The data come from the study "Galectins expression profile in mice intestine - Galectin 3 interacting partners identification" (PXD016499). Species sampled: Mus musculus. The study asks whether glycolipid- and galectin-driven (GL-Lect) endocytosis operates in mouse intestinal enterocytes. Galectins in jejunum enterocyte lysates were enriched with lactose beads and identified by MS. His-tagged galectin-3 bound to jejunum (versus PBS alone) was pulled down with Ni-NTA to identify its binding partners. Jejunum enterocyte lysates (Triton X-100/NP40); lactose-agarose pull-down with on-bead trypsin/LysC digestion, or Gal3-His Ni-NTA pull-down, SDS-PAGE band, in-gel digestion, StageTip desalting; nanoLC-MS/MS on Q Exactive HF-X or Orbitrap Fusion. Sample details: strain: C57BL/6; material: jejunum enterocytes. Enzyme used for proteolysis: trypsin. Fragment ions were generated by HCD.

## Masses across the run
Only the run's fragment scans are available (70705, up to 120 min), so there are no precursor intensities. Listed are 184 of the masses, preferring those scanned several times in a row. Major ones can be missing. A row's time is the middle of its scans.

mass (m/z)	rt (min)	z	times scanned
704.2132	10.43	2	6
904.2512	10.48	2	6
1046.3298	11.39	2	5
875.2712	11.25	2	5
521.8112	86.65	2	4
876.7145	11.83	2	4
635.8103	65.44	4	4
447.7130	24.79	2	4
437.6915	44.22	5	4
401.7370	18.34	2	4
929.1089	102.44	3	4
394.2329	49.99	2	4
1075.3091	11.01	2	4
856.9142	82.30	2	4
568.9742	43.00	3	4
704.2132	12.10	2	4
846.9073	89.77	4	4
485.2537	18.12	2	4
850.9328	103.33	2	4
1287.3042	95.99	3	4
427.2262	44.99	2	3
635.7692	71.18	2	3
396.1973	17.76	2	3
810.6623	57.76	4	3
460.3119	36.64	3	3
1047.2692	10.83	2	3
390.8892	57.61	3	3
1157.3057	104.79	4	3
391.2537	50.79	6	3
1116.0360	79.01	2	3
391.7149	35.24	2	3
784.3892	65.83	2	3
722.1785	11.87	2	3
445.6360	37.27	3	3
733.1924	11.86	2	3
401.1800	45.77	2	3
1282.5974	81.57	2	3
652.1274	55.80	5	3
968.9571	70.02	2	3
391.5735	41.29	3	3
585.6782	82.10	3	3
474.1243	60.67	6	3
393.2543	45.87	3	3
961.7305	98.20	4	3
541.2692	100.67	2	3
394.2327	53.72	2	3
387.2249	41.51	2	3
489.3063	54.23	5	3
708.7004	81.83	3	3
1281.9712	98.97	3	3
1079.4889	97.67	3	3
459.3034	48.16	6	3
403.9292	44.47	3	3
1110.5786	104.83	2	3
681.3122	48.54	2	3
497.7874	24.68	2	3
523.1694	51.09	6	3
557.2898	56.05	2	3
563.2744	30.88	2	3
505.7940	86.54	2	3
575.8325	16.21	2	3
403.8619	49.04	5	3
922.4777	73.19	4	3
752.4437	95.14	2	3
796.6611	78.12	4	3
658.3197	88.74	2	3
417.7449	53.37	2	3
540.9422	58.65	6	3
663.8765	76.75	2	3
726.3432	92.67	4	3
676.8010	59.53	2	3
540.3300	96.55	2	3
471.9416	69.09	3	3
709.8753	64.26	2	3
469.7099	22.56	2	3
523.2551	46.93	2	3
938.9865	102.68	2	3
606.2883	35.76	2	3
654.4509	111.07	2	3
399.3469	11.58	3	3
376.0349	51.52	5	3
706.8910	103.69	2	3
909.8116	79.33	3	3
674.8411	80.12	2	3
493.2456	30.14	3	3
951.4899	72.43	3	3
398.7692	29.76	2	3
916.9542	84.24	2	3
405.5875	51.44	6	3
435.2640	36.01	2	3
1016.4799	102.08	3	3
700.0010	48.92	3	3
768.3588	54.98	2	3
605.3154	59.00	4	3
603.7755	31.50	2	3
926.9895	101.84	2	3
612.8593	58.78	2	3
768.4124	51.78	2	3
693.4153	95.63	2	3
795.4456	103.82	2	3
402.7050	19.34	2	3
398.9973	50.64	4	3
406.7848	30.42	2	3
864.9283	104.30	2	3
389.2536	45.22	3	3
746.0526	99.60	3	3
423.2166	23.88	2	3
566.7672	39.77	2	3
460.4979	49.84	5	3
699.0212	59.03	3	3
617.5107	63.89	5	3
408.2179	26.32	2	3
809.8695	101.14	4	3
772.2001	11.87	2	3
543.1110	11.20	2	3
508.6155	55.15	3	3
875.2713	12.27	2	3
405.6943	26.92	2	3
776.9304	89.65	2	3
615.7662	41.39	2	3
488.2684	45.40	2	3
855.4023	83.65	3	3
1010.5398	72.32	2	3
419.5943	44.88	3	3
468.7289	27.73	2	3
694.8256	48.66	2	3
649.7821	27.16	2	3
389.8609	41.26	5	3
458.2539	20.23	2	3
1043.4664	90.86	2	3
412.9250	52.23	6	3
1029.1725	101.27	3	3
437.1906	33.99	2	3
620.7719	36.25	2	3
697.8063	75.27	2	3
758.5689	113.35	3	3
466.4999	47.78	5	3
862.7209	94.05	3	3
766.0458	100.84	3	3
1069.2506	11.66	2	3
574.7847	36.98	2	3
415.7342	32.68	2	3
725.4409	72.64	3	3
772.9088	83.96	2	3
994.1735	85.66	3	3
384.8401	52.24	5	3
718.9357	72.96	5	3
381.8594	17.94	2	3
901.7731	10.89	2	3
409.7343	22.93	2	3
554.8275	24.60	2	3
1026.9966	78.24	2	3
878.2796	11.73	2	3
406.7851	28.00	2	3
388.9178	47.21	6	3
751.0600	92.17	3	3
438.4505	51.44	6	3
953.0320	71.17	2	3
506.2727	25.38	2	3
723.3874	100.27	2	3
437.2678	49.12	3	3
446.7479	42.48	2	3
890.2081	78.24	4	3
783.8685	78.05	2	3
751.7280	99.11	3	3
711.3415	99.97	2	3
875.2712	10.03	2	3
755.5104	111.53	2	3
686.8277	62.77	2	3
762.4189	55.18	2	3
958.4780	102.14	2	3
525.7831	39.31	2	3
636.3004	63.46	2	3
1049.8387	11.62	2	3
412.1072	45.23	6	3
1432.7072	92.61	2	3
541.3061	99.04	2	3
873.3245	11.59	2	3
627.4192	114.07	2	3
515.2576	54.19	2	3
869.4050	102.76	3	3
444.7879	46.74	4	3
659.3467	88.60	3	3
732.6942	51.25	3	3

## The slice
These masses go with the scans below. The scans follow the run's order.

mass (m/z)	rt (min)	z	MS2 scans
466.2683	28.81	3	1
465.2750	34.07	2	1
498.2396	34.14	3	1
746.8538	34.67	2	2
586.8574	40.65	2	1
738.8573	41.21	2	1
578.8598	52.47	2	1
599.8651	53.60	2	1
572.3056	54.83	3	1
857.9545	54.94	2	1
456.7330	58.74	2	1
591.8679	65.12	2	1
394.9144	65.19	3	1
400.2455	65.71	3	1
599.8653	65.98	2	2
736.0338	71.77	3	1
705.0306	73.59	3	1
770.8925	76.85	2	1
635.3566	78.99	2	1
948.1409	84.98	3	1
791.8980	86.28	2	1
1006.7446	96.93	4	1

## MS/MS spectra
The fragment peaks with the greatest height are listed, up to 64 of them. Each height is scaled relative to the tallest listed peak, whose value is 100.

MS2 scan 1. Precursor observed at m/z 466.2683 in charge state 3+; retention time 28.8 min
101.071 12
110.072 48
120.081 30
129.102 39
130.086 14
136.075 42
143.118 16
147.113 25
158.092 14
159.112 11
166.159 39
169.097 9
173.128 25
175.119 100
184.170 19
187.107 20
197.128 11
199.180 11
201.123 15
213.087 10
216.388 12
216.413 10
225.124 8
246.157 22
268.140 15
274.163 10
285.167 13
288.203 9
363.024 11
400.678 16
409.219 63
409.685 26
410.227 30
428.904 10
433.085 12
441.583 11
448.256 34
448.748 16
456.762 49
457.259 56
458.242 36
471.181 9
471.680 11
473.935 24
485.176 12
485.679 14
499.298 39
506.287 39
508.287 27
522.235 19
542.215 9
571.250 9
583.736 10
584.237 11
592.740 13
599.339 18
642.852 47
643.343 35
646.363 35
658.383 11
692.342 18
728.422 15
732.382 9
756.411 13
Candidate: none found

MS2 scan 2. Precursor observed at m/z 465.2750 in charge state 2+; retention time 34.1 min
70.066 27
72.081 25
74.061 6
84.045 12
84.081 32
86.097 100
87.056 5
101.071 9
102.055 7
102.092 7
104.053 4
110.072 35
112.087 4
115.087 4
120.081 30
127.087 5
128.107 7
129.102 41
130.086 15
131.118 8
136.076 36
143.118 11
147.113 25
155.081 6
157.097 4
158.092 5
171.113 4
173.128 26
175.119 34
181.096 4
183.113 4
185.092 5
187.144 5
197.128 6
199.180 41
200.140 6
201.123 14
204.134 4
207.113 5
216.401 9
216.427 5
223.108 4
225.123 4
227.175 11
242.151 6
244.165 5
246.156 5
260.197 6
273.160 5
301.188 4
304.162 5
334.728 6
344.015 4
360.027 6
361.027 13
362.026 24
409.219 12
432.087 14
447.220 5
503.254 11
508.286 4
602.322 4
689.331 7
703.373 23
Candidate: LITVAQER
Match confidence: medium, 70%
Also possible: something unlisted (very low, 30%)
Marked peaks: {"175.119": "y1 +R", "304.162": "y2 +E", "503.254": "y4 +AQ", "602.322": "y5 +V", "703.373": "y6 +T", "227.175": "b2 +LI", "158.092": "y1-NH3", "199.180": "a2", "72.081": "imm V", "74.061": "imm T", "84.045": "imm E-H2O", "86.097": "imm L/I", "101.071": "imm Q", "102.055": "imm E", "112.087": "imm R-NH3"}

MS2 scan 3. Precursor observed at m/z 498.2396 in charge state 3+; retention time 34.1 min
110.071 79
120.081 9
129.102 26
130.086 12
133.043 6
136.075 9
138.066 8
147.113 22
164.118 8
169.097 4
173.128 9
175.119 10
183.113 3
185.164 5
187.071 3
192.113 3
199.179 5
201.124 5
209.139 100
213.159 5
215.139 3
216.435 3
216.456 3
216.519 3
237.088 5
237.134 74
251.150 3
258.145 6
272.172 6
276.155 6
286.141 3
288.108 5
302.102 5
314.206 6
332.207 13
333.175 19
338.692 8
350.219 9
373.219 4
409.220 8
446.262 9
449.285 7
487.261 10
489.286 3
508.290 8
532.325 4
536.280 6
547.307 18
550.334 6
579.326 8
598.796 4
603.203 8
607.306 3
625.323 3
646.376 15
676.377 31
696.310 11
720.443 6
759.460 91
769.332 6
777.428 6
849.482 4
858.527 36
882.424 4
Candidate: C(cam)M(ox)ASHLTPAVYAR
Match confidence: medium, 65%
Also possible: C(cam)MASH(ox)LTPAVYAR (very low, 20%); something unlisted (very low, 15%)
The doubt is over which residue is modified.
Marked peaks (top candidate): {"175.119": "y1 +R", "409.220": "y3 +YA", "508.290": "y4 +V", "579.326": "y5 +A", "676.377": "y6 +P", "338.692": "y6^2", "777.428": "y7 +T", "603.203": "b5", "302.102": "b5^2", "133.043": "a1", "110.071": "imm H", "136.075": "imm Y"}

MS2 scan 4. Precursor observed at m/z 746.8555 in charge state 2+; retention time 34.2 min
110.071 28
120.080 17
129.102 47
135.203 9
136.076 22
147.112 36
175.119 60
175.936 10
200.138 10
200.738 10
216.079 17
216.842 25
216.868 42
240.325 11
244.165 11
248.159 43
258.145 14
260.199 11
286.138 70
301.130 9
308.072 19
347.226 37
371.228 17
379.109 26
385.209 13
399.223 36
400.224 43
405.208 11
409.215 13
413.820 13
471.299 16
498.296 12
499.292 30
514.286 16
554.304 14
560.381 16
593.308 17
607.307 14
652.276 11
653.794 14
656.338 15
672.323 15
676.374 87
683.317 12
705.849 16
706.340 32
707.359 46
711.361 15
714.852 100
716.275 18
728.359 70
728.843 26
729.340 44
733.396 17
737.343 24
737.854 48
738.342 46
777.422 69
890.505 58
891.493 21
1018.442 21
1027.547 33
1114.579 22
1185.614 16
Candidate: C(cam)M(ox)ASHLTPAVYAR
Match confidence: high, 99%
Marked peaks: {"175.119": "y1 +R", "409.215": "y3 +YA", "676.374": "y6 +PAV", "777.422": "y7 +T", "890.505": "y8 +L", "514.286": "y9^2 +H", "308.072": "b2 +C(cam)M(ox)", "379.109": "b3 +A", "716.275": "b6 +SHL", "714.852": "precursor-CH4SO^2", "737.854": "precursor-H2O^2", "738.342": "precursor-NH3^2", "405.208": "internal AVYA", "110.071": "imm H", "136.076": "imm Y"}

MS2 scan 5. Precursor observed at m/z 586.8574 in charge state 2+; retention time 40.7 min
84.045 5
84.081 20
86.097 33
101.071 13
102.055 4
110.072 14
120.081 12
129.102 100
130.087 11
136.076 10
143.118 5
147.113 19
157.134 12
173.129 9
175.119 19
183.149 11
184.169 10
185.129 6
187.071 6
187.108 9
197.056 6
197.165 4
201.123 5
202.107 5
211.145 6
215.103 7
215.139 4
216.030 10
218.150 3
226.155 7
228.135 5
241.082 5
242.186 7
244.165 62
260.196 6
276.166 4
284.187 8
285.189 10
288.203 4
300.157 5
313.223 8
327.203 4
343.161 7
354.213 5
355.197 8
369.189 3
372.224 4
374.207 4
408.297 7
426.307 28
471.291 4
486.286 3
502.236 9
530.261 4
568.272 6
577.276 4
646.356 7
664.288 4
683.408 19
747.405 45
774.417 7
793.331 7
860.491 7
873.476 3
Candidate: ALKIPAM(ox)TIAK
Match confidence: high, 99%
Marked peaks: {"147.113": "y1 +K", "218.150": "y2 +A", "747.405": "y7", "374.207": "y7^2", "860.491": "y8 +I", "185.129": "b2 +AL", "313.223": "b3 +K", "426.307": "b4 +I", "129.102": "y1-H2O", "130.087": "y1-NH3", "201.123": "y2-NH3", "683.408": "y7-CH4SO", "486.286": "y9-NH3^2", "408.297": "b4-H2O", "157.134": "a2", "530.261": "internal PAM(ox)TI", "84.081": "imm K-NH3", "86.097": "imm L/I"}

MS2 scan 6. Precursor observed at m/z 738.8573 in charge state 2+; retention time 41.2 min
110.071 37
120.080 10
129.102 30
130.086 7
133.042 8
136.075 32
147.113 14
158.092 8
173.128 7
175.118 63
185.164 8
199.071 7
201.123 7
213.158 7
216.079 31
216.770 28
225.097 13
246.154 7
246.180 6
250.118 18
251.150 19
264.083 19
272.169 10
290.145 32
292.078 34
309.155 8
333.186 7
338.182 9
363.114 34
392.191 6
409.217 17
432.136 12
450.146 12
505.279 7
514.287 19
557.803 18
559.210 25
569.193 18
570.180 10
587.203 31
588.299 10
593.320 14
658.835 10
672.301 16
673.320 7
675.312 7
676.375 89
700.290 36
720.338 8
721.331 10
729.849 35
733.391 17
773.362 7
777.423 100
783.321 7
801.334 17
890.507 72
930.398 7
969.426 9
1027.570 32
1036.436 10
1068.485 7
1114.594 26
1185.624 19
Relative to scan 4, the neutral mass is about 16.00 Da lighter. The peaks in common include scan 4's y1, y3, y6, y7, y8 and y9^2. Moved by the same mass: that scan's b2 to 292.078, b3 to 363.114, b6 to 700.290.
Candidate: C(cam)MASHLTPAVYAR
Match confidence: high, 99%
Marked peaks: {"175.118": "y1 +R", "246.154": "y2 +A", "409.217": "y3 +Y", "676.375": "y6 +PAV", "777.423": "y7 +T", "890.507": "y8 +L", "1027.570": "y9 +H", "514.287": "y9^2", "1114.594": "y10 +S", "557.803": "y10^2", "1185.624": "y11 +A", "593.320": "y11^2", "658.835": "y12^2 +M", "292.078": "b2 +C(cam)M", "363.114": "b3 +A", "450.146": "b4 +S", "587.203": "b5 +H", "700.290": "b6 +L", "801.334": "b7 +T", "969.426": "b9 +PA", "1068.485": "b10 +V", "158.092": "y1-NH3", "392.191": "y3-NH3", "505.279": "y9-H2O^2", "432.136": "b4-H2O", "569.193": "b5-H2O", "783.321": "b7-H2O", "133.042": "a1", "264.083": "a2", "559.210": "a5", "729.849": "precursor-H2O^2", "225.097": "internal SH", "251.150": "internal HL", "338.182": "internal SHL", "110.071": "imm H", "136.075": "imm Y"}

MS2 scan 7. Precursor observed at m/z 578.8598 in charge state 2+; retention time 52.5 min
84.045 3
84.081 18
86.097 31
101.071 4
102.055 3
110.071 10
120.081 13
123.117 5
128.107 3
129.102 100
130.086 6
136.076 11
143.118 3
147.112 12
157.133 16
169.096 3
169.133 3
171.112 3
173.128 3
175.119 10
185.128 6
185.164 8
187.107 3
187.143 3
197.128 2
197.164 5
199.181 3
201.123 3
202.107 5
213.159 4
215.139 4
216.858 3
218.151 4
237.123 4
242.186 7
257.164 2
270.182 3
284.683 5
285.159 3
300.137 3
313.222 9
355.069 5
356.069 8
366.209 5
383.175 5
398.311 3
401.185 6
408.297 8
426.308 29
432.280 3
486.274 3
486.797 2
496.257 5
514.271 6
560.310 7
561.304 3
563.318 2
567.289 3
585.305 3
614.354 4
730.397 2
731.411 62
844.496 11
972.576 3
Against scan 5, the neutral mass is about 16.00 Da lighter. Recurring here: that scan's b2, b3, b4, y1 and y2. Shifted by that mass, divided by the ion's charge: scan 5's y7 to 731.411, y7^2 to 366.209, y8 to 844.496.
Candidate: ALKIPAMTIAK
Match confidence: high, 99%
Marked peaks: {"147.112": "y1 +K", "218.151": "y2 +A", "432.280": "y4 +TI", "563.318": "y5 +M", "731.411": "y7 +PA", "366.209": "y7^2", "844.496": "y8 +I", "972.576": "y9 +K", "486.797": "y9^2", "185.128": "b2 +AL", "313.222": "b3 +K", "426.308": "b4 +I", "129.102": "y1-H2O", "130.086": "y1-NH3", "201.123": "y2-NH3", "408.297": "b4-H2O", "157.133": "a2", "398.311": "a4", "300.137": "internal PAM", "401.185": "internal PAMT", "514.271": "internal PAMTI", "585.305": "internal PAMTIA", "84.081": "imm K-NH3", "86.097": "imm L/I"}

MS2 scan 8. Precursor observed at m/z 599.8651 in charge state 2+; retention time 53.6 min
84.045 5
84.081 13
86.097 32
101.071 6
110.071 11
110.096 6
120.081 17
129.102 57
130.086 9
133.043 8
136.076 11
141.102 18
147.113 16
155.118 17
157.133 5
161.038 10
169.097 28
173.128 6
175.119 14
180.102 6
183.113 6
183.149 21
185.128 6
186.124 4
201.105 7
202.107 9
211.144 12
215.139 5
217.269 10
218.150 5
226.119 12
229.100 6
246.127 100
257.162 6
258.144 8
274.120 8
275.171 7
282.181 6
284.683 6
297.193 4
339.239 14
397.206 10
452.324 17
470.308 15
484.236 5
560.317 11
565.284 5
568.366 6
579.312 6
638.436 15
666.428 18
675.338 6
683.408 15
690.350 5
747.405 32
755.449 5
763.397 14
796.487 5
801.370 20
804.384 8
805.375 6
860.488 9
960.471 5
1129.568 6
Against scan 5, the neutral mass is about 26.02 Da heavier. The peaks in common include that scan's y1, y2, y7 and y8. Shifted by that mass: that scan's b2 to 211.144, b3 to 339.239, b4 to 452.324.
Candidate: (+26)-ALKIPAM(ox)TIAK
Match confidence: fairly high, 85%
Also possible: something unlisted (very low, 15%)
Marked peaks: {"147.113": "y1 +K", "218.150": "y2 +A", "579.312": "y5 +M(ox)TI", "747.405": "y7 +PA", "860.488": "y8 +I", "211.144": "b2 +(+26)-AL", "339.239": "b3 +K", "452.324": "b4 +I", "129.102": "y1-H2O", "130.086": "y1-NH3", "683.408": "y7-CH4SO", "796.487": "y8-CH4SO", "183.149": "a2", "282.181": "internal IPA", "84.081": "imm K-NH3", "86.097": "imm L/I"}

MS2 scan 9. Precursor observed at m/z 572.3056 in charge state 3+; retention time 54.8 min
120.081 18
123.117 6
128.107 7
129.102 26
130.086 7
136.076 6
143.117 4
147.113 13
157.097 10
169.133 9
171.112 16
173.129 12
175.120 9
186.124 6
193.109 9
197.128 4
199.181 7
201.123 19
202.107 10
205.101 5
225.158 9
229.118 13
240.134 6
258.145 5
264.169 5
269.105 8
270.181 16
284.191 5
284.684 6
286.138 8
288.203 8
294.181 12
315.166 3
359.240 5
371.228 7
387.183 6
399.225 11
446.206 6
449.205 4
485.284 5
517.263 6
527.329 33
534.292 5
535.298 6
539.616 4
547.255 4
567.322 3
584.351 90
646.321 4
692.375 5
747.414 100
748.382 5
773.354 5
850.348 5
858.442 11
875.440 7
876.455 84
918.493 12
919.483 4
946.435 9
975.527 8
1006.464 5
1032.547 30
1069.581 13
Candidate: VTMGKEPPHLMSIFK
Match confidence: fairly high, 90%
Marked peaks: {"147.113": "y1 +K", "294.181": "y2 +F", "1069.581": "y9", "535.298": "y9^2", "692.375": "y12^2 +GKE", "201.123": "b2 +VT", "646.321": "b6", "129.102": "y1-H2O", "130.086": "y1-NH3", "173.129": "a2", "120.081": "imm F"}

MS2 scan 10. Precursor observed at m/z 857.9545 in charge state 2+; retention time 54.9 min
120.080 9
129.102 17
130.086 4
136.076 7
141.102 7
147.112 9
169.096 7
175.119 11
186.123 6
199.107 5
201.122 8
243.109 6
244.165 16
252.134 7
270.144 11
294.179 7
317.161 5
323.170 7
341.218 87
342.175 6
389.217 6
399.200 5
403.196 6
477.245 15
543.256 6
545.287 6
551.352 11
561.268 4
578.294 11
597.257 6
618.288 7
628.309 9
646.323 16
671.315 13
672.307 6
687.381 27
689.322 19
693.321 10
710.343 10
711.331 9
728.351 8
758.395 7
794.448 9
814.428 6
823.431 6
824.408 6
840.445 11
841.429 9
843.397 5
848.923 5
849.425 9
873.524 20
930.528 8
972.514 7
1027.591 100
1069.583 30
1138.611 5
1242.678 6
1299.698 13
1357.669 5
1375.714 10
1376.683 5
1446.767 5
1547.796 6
Same neutral mass as scan 9, at another charge and at about the same time. The peaks in common include scan 9's b2, b6, y1, y2 and y9.
Candidate: VTMGKEPPHLMSIFK
Match confidence: fairly high, 90%
Marked peaks: {"147.112": "y1 +K", "294.179": "y2 +F", "1069.583": "y9", "201.122": "b2 +VT", "646.323": "b6", "129.102": "y1-H2O", "130.086": "y1-NH3", "628.309": "b6-H2O", "849.425": "precursor-NH3^2", "120.080": "imm F"}

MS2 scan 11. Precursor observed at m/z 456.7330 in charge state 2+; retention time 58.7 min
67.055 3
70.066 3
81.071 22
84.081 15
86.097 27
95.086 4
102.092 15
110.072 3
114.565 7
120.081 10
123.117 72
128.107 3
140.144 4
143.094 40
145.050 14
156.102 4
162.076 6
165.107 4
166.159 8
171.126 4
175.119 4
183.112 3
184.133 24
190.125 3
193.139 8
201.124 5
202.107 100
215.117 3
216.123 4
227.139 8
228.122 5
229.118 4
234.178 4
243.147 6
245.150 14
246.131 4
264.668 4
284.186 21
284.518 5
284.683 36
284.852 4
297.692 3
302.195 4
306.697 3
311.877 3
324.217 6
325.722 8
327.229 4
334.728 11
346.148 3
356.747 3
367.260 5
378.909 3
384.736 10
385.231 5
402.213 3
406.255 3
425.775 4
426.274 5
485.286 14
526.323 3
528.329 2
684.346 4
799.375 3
Candidate: IDFNTFR
Match confidence: fairly high, 90%
Marked peaks: {"175.119": "y1 +R", "684.346": "y5", "799.375": "y6 +D", "229.118": "b2 +ID", "201.124": "a2", "86.097": "imm L/I", "120.081": "imm F"}

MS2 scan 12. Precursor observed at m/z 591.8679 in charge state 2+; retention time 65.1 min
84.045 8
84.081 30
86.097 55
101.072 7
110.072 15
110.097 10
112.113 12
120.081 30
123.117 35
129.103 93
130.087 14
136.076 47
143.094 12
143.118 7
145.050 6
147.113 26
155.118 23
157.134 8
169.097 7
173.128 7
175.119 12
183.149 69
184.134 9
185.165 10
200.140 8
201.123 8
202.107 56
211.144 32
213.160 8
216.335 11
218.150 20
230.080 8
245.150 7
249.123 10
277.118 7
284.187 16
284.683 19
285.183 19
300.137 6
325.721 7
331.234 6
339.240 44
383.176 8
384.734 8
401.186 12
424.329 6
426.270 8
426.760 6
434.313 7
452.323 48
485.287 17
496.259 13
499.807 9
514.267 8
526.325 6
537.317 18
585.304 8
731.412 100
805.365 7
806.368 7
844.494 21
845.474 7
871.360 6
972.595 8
Compared with scan 8, this peptide measures about 15.99 Da lighter. The peaks in common include that scan's b2, b3, b4, y1 and y2. Shifted by that mass: that scan's y7 to 731.412, y8 to 844.494.
Candidate: (+26)-ALKIPAMTIAK
Match confidence: fairly high, 90%
Marked peaks: {"147.113": "y1 +K", "218.150": "y2 +A", "331.234": "y3 +I", "731.412": "y7", "844.494": "y8 +I", "972.595": "y9 +K", "211.144": "b2 +(+26)-AL", "339.240": "b3 +K", "452.323": "b4 +I", "129.103": "y1-H2O", "130.087": "y1-NH3", "200.140": "y2-H2O", "201.123": "y2-NH3", "434.313": "b4-H2O", "183.149": "a2", "424.329": "a4", "300.137": "internal PAM", "401.186": "internal PAMT", "514.267": "internal PAMTI", "585.304": "internal PAMTIA", "84.081": "imm K-NH3", "86.097": "imm L/I"}

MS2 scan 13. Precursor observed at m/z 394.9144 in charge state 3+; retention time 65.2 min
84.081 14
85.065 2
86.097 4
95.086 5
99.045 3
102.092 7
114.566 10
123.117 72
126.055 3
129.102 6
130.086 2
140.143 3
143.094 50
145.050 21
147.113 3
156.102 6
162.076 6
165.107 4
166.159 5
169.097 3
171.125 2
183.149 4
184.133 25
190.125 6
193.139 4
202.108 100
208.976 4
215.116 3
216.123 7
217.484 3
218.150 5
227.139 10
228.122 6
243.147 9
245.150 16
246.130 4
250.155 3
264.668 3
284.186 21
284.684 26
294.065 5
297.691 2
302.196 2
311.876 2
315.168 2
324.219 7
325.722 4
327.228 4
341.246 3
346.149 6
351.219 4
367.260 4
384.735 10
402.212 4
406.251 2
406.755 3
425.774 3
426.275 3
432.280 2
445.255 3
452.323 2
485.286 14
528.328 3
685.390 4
Candidate: (+26)-ALKIPAMTIAK
Match confidence: very low, 35%
Also possible: something unlisted (medium, 65%)
Marked peaks: {"147.113": "y1 +K", "218.150": "y2 +A", "432.280": "y4 +TI", "452.323": "b4", "129.102": "y1-H2O", "130.086": "y1-NH3", "302.196": "b6-NH3^2", "183.149": "a2", "84.081": "imm K-NH3", "86.097": "imm L/I"}

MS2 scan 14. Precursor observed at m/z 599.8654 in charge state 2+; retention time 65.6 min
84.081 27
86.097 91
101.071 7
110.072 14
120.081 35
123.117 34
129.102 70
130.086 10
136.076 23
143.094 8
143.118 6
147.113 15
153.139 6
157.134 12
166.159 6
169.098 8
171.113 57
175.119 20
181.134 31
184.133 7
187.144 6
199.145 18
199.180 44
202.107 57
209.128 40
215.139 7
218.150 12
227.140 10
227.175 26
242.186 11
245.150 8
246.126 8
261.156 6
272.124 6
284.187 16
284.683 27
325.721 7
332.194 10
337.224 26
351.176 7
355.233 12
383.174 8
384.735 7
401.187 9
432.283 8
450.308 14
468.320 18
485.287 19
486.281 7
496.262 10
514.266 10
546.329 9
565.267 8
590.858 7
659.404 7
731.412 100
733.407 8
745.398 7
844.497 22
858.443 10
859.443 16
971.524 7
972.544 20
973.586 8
Compared with scan 7, this peptide measures about 42.01 Da heavier. The peaks in common include scan 7's y1, y2, y4, y7 and y8. Moved by the same mass: scan 7's b2 to 227.140, b3 to 355.233, b4 to 468.320.
Candidate: (ac)-ALKIPAMTIAK
Match confidence: medium, 80%
Also possible: something unlisted (very low, 20%)
Marked peaks: {"147.113": "y1 +K", "218.150": "y2 +A", "432.283": "y4 +TI", "731.412": "y7 +PAM", "844.497": "y8 +I", "227.140": "b2 +(ac)-AL", "355.233": "b3 +K", "468.320": "b4 +I", "129.102": "y1-H2O", "130.086": "y1-NH3", "209.128": "b2-H2O", "337.224": "b3-H2O", "450.308": "b4-H2O", "199.145": "a2", "590.858": "precursor-H2O^2", "401.187": "internal PAMT", "84.081": "imm K-NH3", "86.097": "imm L/I"}

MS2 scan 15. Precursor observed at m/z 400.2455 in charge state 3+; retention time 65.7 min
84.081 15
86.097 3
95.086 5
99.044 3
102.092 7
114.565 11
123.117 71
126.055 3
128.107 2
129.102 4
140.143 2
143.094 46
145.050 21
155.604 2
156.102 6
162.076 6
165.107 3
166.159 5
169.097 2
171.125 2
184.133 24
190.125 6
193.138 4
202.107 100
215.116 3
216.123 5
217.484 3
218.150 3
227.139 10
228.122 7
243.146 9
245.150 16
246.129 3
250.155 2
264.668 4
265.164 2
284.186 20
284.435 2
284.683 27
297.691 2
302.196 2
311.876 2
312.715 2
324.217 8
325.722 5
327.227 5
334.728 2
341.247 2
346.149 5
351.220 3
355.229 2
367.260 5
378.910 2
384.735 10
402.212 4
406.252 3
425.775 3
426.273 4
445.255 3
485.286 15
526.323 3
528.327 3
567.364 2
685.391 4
Candidate: not identified

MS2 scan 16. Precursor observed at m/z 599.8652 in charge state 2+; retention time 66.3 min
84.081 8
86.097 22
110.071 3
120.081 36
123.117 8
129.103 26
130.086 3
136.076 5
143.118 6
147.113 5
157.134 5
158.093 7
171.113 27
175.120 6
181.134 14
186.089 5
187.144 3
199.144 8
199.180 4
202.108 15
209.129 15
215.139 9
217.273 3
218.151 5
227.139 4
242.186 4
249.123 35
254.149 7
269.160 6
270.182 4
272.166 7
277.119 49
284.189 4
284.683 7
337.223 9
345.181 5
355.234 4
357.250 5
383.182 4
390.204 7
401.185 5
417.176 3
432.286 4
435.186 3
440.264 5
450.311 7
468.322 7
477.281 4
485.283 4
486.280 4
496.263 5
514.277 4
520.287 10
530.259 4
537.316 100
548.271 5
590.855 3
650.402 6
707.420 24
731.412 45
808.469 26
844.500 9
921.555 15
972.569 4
Compared with scan 7, this peptide measures about 42.01 Da heavier. The peaks in common include that scan's y1, y2, y4, y7 and y8. Moved by the same mass: scan 7's b2 to 227.139, b3 to 355.234, b4 to 468.322.
Candidate: (ac)-ALKIPAMTIAK
Match confidence: medium, 80%
Also possible: something unlisted (very low, 20%)
Marked peaks: {"147.113": "y1 +K", "218.151": "y2 +A", "432.286": "y4 +TI", "731.412": "y7 +PAM", "844.500": "y8 +I", "227.139": "b2 +(ac)-AL", "355.234": "b3 +K", "468.322": "b4 +I", "129.103": "y1-H2O", "130.086": "y1-NH3", "209.129": "b2-H2O", "337.223": "b3-H2O", "450.311": "b4-H2O", "199.144": "a2", "590.855": "precursor-H2O^2", "401.185": "internal PAMT", "84.081": "imm K-NH3", "86.097": "imm L/I"}

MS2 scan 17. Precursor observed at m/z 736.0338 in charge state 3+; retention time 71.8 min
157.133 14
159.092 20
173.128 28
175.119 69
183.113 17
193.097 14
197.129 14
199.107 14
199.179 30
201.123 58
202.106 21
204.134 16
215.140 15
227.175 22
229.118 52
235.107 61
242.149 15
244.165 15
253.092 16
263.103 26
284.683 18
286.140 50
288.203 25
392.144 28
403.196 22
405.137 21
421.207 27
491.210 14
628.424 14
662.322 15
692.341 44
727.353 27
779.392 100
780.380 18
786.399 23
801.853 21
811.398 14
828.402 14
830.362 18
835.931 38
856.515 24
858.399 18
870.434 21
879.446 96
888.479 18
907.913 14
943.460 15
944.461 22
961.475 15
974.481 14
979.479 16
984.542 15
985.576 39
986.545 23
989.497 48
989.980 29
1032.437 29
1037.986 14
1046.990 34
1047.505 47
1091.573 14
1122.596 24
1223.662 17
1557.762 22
Candidate: IN(deam)GYSISSC(cam)THEEVINLIR
Match confidence: high, 98%
Marked peaks: {"175.119": "y1 +R", "288.203": "y2 +I", "628.424": "y5 +INL", "856.515": "y7 +EV", "985.576": "y8 +E", "1223.662": "y10 +TH", "1557.762": "y13 +SSC(cam)", "779.392": "y13^2", "835.931": "y14^2 +I", "879.446": "y15^2 +S", "989.497": "y17^2 +GY", "1046.990": "y18^2 +N(deam)", "229.118": "b2 +IN(deam)", "286.140": "b3 +G", "727.353": "y12-NH3^2", "870.434": "y15-H2O^2", "1037.986": "y18-H2O^2", "201.123": "a2", "199.179": "internal LI-CO", "227.175": "internal LI", "421.207": "internal GYSI"}

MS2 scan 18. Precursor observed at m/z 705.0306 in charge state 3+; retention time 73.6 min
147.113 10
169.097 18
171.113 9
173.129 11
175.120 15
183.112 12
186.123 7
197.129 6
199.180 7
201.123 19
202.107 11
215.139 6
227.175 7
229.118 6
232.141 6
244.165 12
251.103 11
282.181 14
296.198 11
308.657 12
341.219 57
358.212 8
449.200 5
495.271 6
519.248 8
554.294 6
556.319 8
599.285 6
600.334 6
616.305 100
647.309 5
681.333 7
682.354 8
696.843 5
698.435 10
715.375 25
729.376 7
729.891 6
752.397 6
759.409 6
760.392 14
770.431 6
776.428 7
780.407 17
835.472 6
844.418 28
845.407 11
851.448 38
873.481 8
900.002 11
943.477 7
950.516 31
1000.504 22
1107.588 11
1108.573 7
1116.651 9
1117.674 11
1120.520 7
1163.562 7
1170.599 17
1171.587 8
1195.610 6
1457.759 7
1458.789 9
Candidate: LLHMADVAVYGVEVPGTEGR
Match confidence: high, 99%
Marked peaks: {"175.120": "y1 +R", "232.141": "y2 +G", "519.248": "y5 +GTE", "616.305": "y6 +P", "308.657": "y6^2", "715.375": "y7 +V", "844.418": "y8 +E", "943.477": "y9 +V", "1000.504": "y10 +G", "1163.562": "y11 +Y", "227.175": "b2 +LL", "495.271": "b4 +HM", "681.333": "b6 +AD", "780.407": "b7 +V", "851.448": "b8 +A", "950.516": "b9 +V", "1170.599": "b11 +YG", "599.285": "y6-NH3", "199.180": "a2", "171.113": "internal VA", "197.129": "internal VP", "201.123": "internal VE-CO", "229.118": "internal VE", "449.200": "internal YGVE"}

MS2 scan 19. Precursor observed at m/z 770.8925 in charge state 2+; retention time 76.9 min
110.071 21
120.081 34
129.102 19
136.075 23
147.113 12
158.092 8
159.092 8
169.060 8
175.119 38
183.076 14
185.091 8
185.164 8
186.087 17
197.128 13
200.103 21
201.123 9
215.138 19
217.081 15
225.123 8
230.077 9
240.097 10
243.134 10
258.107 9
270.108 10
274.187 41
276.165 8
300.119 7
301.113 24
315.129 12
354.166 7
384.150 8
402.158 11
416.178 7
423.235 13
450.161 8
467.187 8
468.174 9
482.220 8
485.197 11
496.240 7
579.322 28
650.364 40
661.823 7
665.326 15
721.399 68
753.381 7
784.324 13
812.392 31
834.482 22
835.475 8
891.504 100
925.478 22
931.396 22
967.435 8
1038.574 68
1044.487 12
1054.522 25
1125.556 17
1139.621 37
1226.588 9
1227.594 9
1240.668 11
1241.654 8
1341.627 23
Candidate: ANDTTFGLAAGVFTR
Match confidence: high, 99%
Marked peaks: {"175.119": "y1 +R", "276.165": "y2 +T", "423.235": "y3 +F", "579.322": "y5 +GV", "650.364": "y6 +A", "721.399": "y7 +A", "834.482": "y8 +L", "891.504": "y9 +G", "1038.574": "y10 +F", "1139.621": "y11 +T", "1240.668": "y12 +T", "186.087": "b2 +AN", "301.113": "b3 +D", "402.158": "b4 +T", "169.060": "b2-NH3", "384.150": "b4-H2O", "485.197": "b5-H2O", "158.092": "a2", "217.081": "internal DT", "230.077": "internal ND", "120.081": "imm F"}
Looks chimeric with: AQDTAELFFEDVR (2+, m/z 770.87): b2 200.103, y2 274.187, b3 315.129, b4 416.178, y5 665.326, y6 812.392, y7 925.478, y8 1054.522, y9 1125.556, y11 1341.627

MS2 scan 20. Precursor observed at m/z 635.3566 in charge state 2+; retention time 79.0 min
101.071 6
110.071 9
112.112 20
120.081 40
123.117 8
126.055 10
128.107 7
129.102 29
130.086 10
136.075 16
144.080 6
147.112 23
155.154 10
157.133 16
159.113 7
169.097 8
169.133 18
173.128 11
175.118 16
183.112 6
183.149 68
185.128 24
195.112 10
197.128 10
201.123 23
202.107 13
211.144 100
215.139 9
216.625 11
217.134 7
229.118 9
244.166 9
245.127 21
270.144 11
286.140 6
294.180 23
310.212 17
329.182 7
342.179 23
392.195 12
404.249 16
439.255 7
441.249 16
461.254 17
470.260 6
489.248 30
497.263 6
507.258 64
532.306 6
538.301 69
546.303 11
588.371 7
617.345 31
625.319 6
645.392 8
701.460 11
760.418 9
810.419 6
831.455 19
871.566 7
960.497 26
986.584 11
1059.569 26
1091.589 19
Candidate: (+26)-IAVEADLQGLSK
Match confidence: fairly high, 85%
Also possible: something unlisted (very low, 15%)
Marked peaks: {"147.112": "y1 +K", "404.249": "y4 +GLS", "532.306": "y5 +Q", "645.392": "y6 +L", "760.418": "y7 +D", "831.455": "y8 +A", "960.497": "y9 +E", "1059.569": "y10 +V", "211.144": "b2 +(+26)-IA", "310.212": "b3 +V", "439.255": "b4 +E", "625.319": "b6 +AD", "129.102": "y1-H2O", "130.086": "y1-NH3", "112.112": "a1", "183.149": "a2", "101.071": "imm Q"}

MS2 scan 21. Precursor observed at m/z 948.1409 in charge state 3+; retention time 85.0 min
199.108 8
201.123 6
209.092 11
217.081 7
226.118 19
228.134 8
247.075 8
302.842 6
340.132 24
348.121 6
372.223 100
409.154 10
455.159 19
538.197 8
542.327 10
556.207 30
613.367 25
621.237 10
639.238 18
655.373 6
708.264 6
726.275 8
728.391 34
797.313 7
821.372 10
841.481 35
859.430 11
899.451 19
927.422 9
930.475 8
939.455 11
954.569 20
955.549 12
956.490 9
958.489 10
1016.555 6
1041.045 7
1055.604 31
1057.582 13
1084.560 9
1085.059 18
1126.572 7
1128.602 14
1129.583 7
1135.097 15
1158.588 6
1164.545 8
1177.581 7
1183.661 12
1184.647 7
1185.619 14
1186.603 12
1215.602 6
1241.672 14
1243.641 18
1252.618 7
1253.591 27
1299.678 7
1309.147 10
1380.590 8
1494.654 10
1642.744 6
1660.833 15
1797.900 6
Candidate: EPMDTTSAVIHSENFQTLLDAGLPQK
Match confidence: fairly high, 90%
Marked peaks: {"372.223": "y3 +PQK", "542.327": "y5 +GL", "613.367": "y6 +A", "728.391": "y7 +D", "841.481": "y8 +L", "954.569": "y9 +L", "1055.604": "y10 +T", "1183.661": "y11 +Q", "1660.833": "y15", "1797.900": "y16 +H", "899.451": "y16^2", "1041.045": "y19^2 +AVI", "1084.560": "y20^2 +S", "1135.097": "y21^2 +T", "1185.619": "y22^2 +T", "1126.572": "y21-NH3^2", "209.092": "b2-H2O", "340.132": "b3-H2O", "455.159": "b4-H2O", "556.207": "b5-H2O", "1164.545": "b11-H2O", "1380.590": "b13-H2O", "1494.654": "b14-H2O", "821.372": "b15-H2O^2", "199.108": "a2", "217.081": "internal DT", "226.118": "internal PQ", "247.075": "internal MD", "348.121": "internal MDT", "1085.059": "y20^2+i"}

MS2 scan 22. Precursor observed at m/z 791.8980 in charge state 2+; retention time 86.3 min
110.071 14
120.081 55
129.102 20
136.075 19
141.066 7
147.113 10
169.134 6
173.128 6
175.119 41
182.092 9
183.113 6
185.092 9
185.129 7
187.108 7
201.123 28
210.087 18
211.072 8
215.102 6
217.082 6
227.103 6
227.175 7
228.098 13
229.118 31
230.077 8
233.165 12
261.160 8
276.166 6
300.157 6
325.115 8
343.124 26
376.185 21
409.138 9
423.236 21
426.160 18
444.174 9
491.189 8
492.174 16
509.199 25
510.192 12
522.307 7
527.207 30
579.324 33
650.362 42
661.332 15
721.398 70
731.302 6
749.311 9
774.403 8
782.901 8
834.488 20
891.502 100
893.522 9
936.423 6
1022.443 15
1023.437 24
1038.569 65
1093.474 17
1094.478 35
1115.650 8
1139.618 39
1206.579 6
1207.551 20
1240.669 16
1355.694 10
Against scan 19, the neutral mass is about 42.01 Da heavier. Recurring here: scan 19's y5, y6, y7, y8, y9, y10, y11 and y12. Shifted by that mass: scan 19's b2 to 228.098, b3 to 343.124, b4 to 444.174.
Candidate: (ac)-ANDTTFGLAAGVFTR
Match confidence: medium, 75%
Also possible: something unlisted (very low, 25%)
Marked peaks: {"175.119": "y1 +R", "276.166": "y2 +T", "423.236": "y3 +F", "522.307": "y4 +V", "579.324": "y5 +G", "650.362": "y6 +A", "721.398": "y7 +A", "834.488": "y8 +L", "891.502": "y9 +G", "1038.569": "y10 +F", "1139.618": "y11 +T", "1240.669": "y12 +T", "1355.694": "y13 +D", "228.098": "b2 +(ac)-AN", "343.124": "b3 +D", "444.174": "b4 +T", "749.311": "b7 +TFG", "210.087": "b2-H2O", "211.072": "b2-NH3", "325.115": "b3-H2O", "426.160": "b4-H2O", "527.207": "b5-H2O", "731.302": "b7-H2O", "782.901": "precursor-H2O^2", "185.129": "internal LA", "217.082": "internal DT", "230.077": "internal ND", "120.081": "imm F"}

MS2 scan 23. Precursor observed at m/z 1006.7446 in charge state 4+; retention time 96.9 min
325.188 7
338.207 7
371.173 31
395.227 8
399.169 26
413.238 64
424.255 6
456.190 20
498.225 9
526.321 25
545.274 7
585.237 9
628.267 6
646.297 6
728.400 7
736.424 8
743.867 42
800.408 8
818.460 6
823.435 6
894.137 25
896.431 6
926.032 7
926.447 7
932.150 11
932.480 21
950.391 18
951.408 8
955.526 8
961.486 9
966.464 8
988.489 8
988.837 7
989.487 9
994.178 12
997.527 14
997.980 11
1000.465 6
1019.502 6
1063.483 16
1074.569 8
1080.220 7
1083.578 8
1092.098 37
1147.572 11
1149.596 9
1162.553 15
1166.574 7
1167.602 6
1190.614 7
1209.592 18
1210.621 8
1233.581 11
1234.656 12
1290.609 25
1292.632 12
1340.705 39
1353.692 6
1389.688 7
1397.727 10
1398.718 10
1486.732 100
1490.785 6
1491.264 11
Candidate: C(pyrocam)VGVGESDGSIWNPDGIDPKELEDFKLQHGSILGFPK
Match confidence: very low, 35%
Also possible: something unlisted (medium, 65%)
Marked peaks: {"955.526": "y9", "1083.578": "y10 +Q", "736.424": "y13^2 +FKL", "1092.098": "y19^2", "728.400": "y19^3", "1149.596": "y20^2 +D", "1234.656": "y22^2 +GI", "823.435": "y22^3", "1340.705": "y24^2 +PD", "894.137": "y24^3", "1397.727": "y25^2 +N", "932.150": "y25^3", "994.178": "y26^3 +W", "399.169": "b4", "456.190": "b5 +G", "585.237": "b6 +E", "371.173": "a4", "932.480": "y25^3+i"}

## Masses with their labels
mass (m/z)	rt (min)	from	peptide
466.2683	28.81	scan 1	unlabelled
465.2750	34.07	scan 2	LITVAQER (uncertain)
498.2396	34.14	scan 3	C(cam)M(ox)ASHLTPAVYAR (site uncertain)
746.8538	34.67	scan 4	C(cam)M(ox)ASHLTPAVYAR
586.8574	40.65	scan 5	ALKIPAM(ox)TIAK
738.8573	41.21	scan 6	C(cam)MASHLTPAVYAR
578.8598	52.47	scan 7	ALKIPAMTIAK
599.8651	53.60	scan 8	(+26)-ALKIPAM(ox)TIAK
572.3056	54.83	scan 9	VTMGKEPPHLMSIFK
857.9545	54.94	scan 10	VTMGKEPPHLMSIFK
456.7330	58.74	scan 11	IDFNTFR
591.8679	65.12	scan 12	(+26)-ALKIPAMTIAK
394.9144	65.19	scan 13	(+26)-ALKIPAMTIAK (only a guess)
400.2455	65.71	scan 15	unlabelled
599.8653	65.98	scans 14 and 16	(ac)-ALKIPAMTIAK (uncertain)
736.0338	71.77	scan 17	IN(deam)GYSISSC(cam)THEEVINLIR
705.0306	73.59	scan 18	LLHMADVAVYGVEVPGTEGR
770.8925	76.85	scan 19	ANDTTFGLAAGVFTR
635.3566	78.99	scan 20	(+26)-IAVEADLQGLSK
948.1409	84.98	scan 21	EPMDTTSAVIHSENFQTLLDAGLPQK
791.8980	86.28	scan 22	(ac)-ANDTTFGLAAGVFTR (uncertain)
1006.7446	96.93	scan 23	C(pyrocam)VGVGESDGSIWNPDGIDPKELEDFKLQHGSILGFPK (only a guess)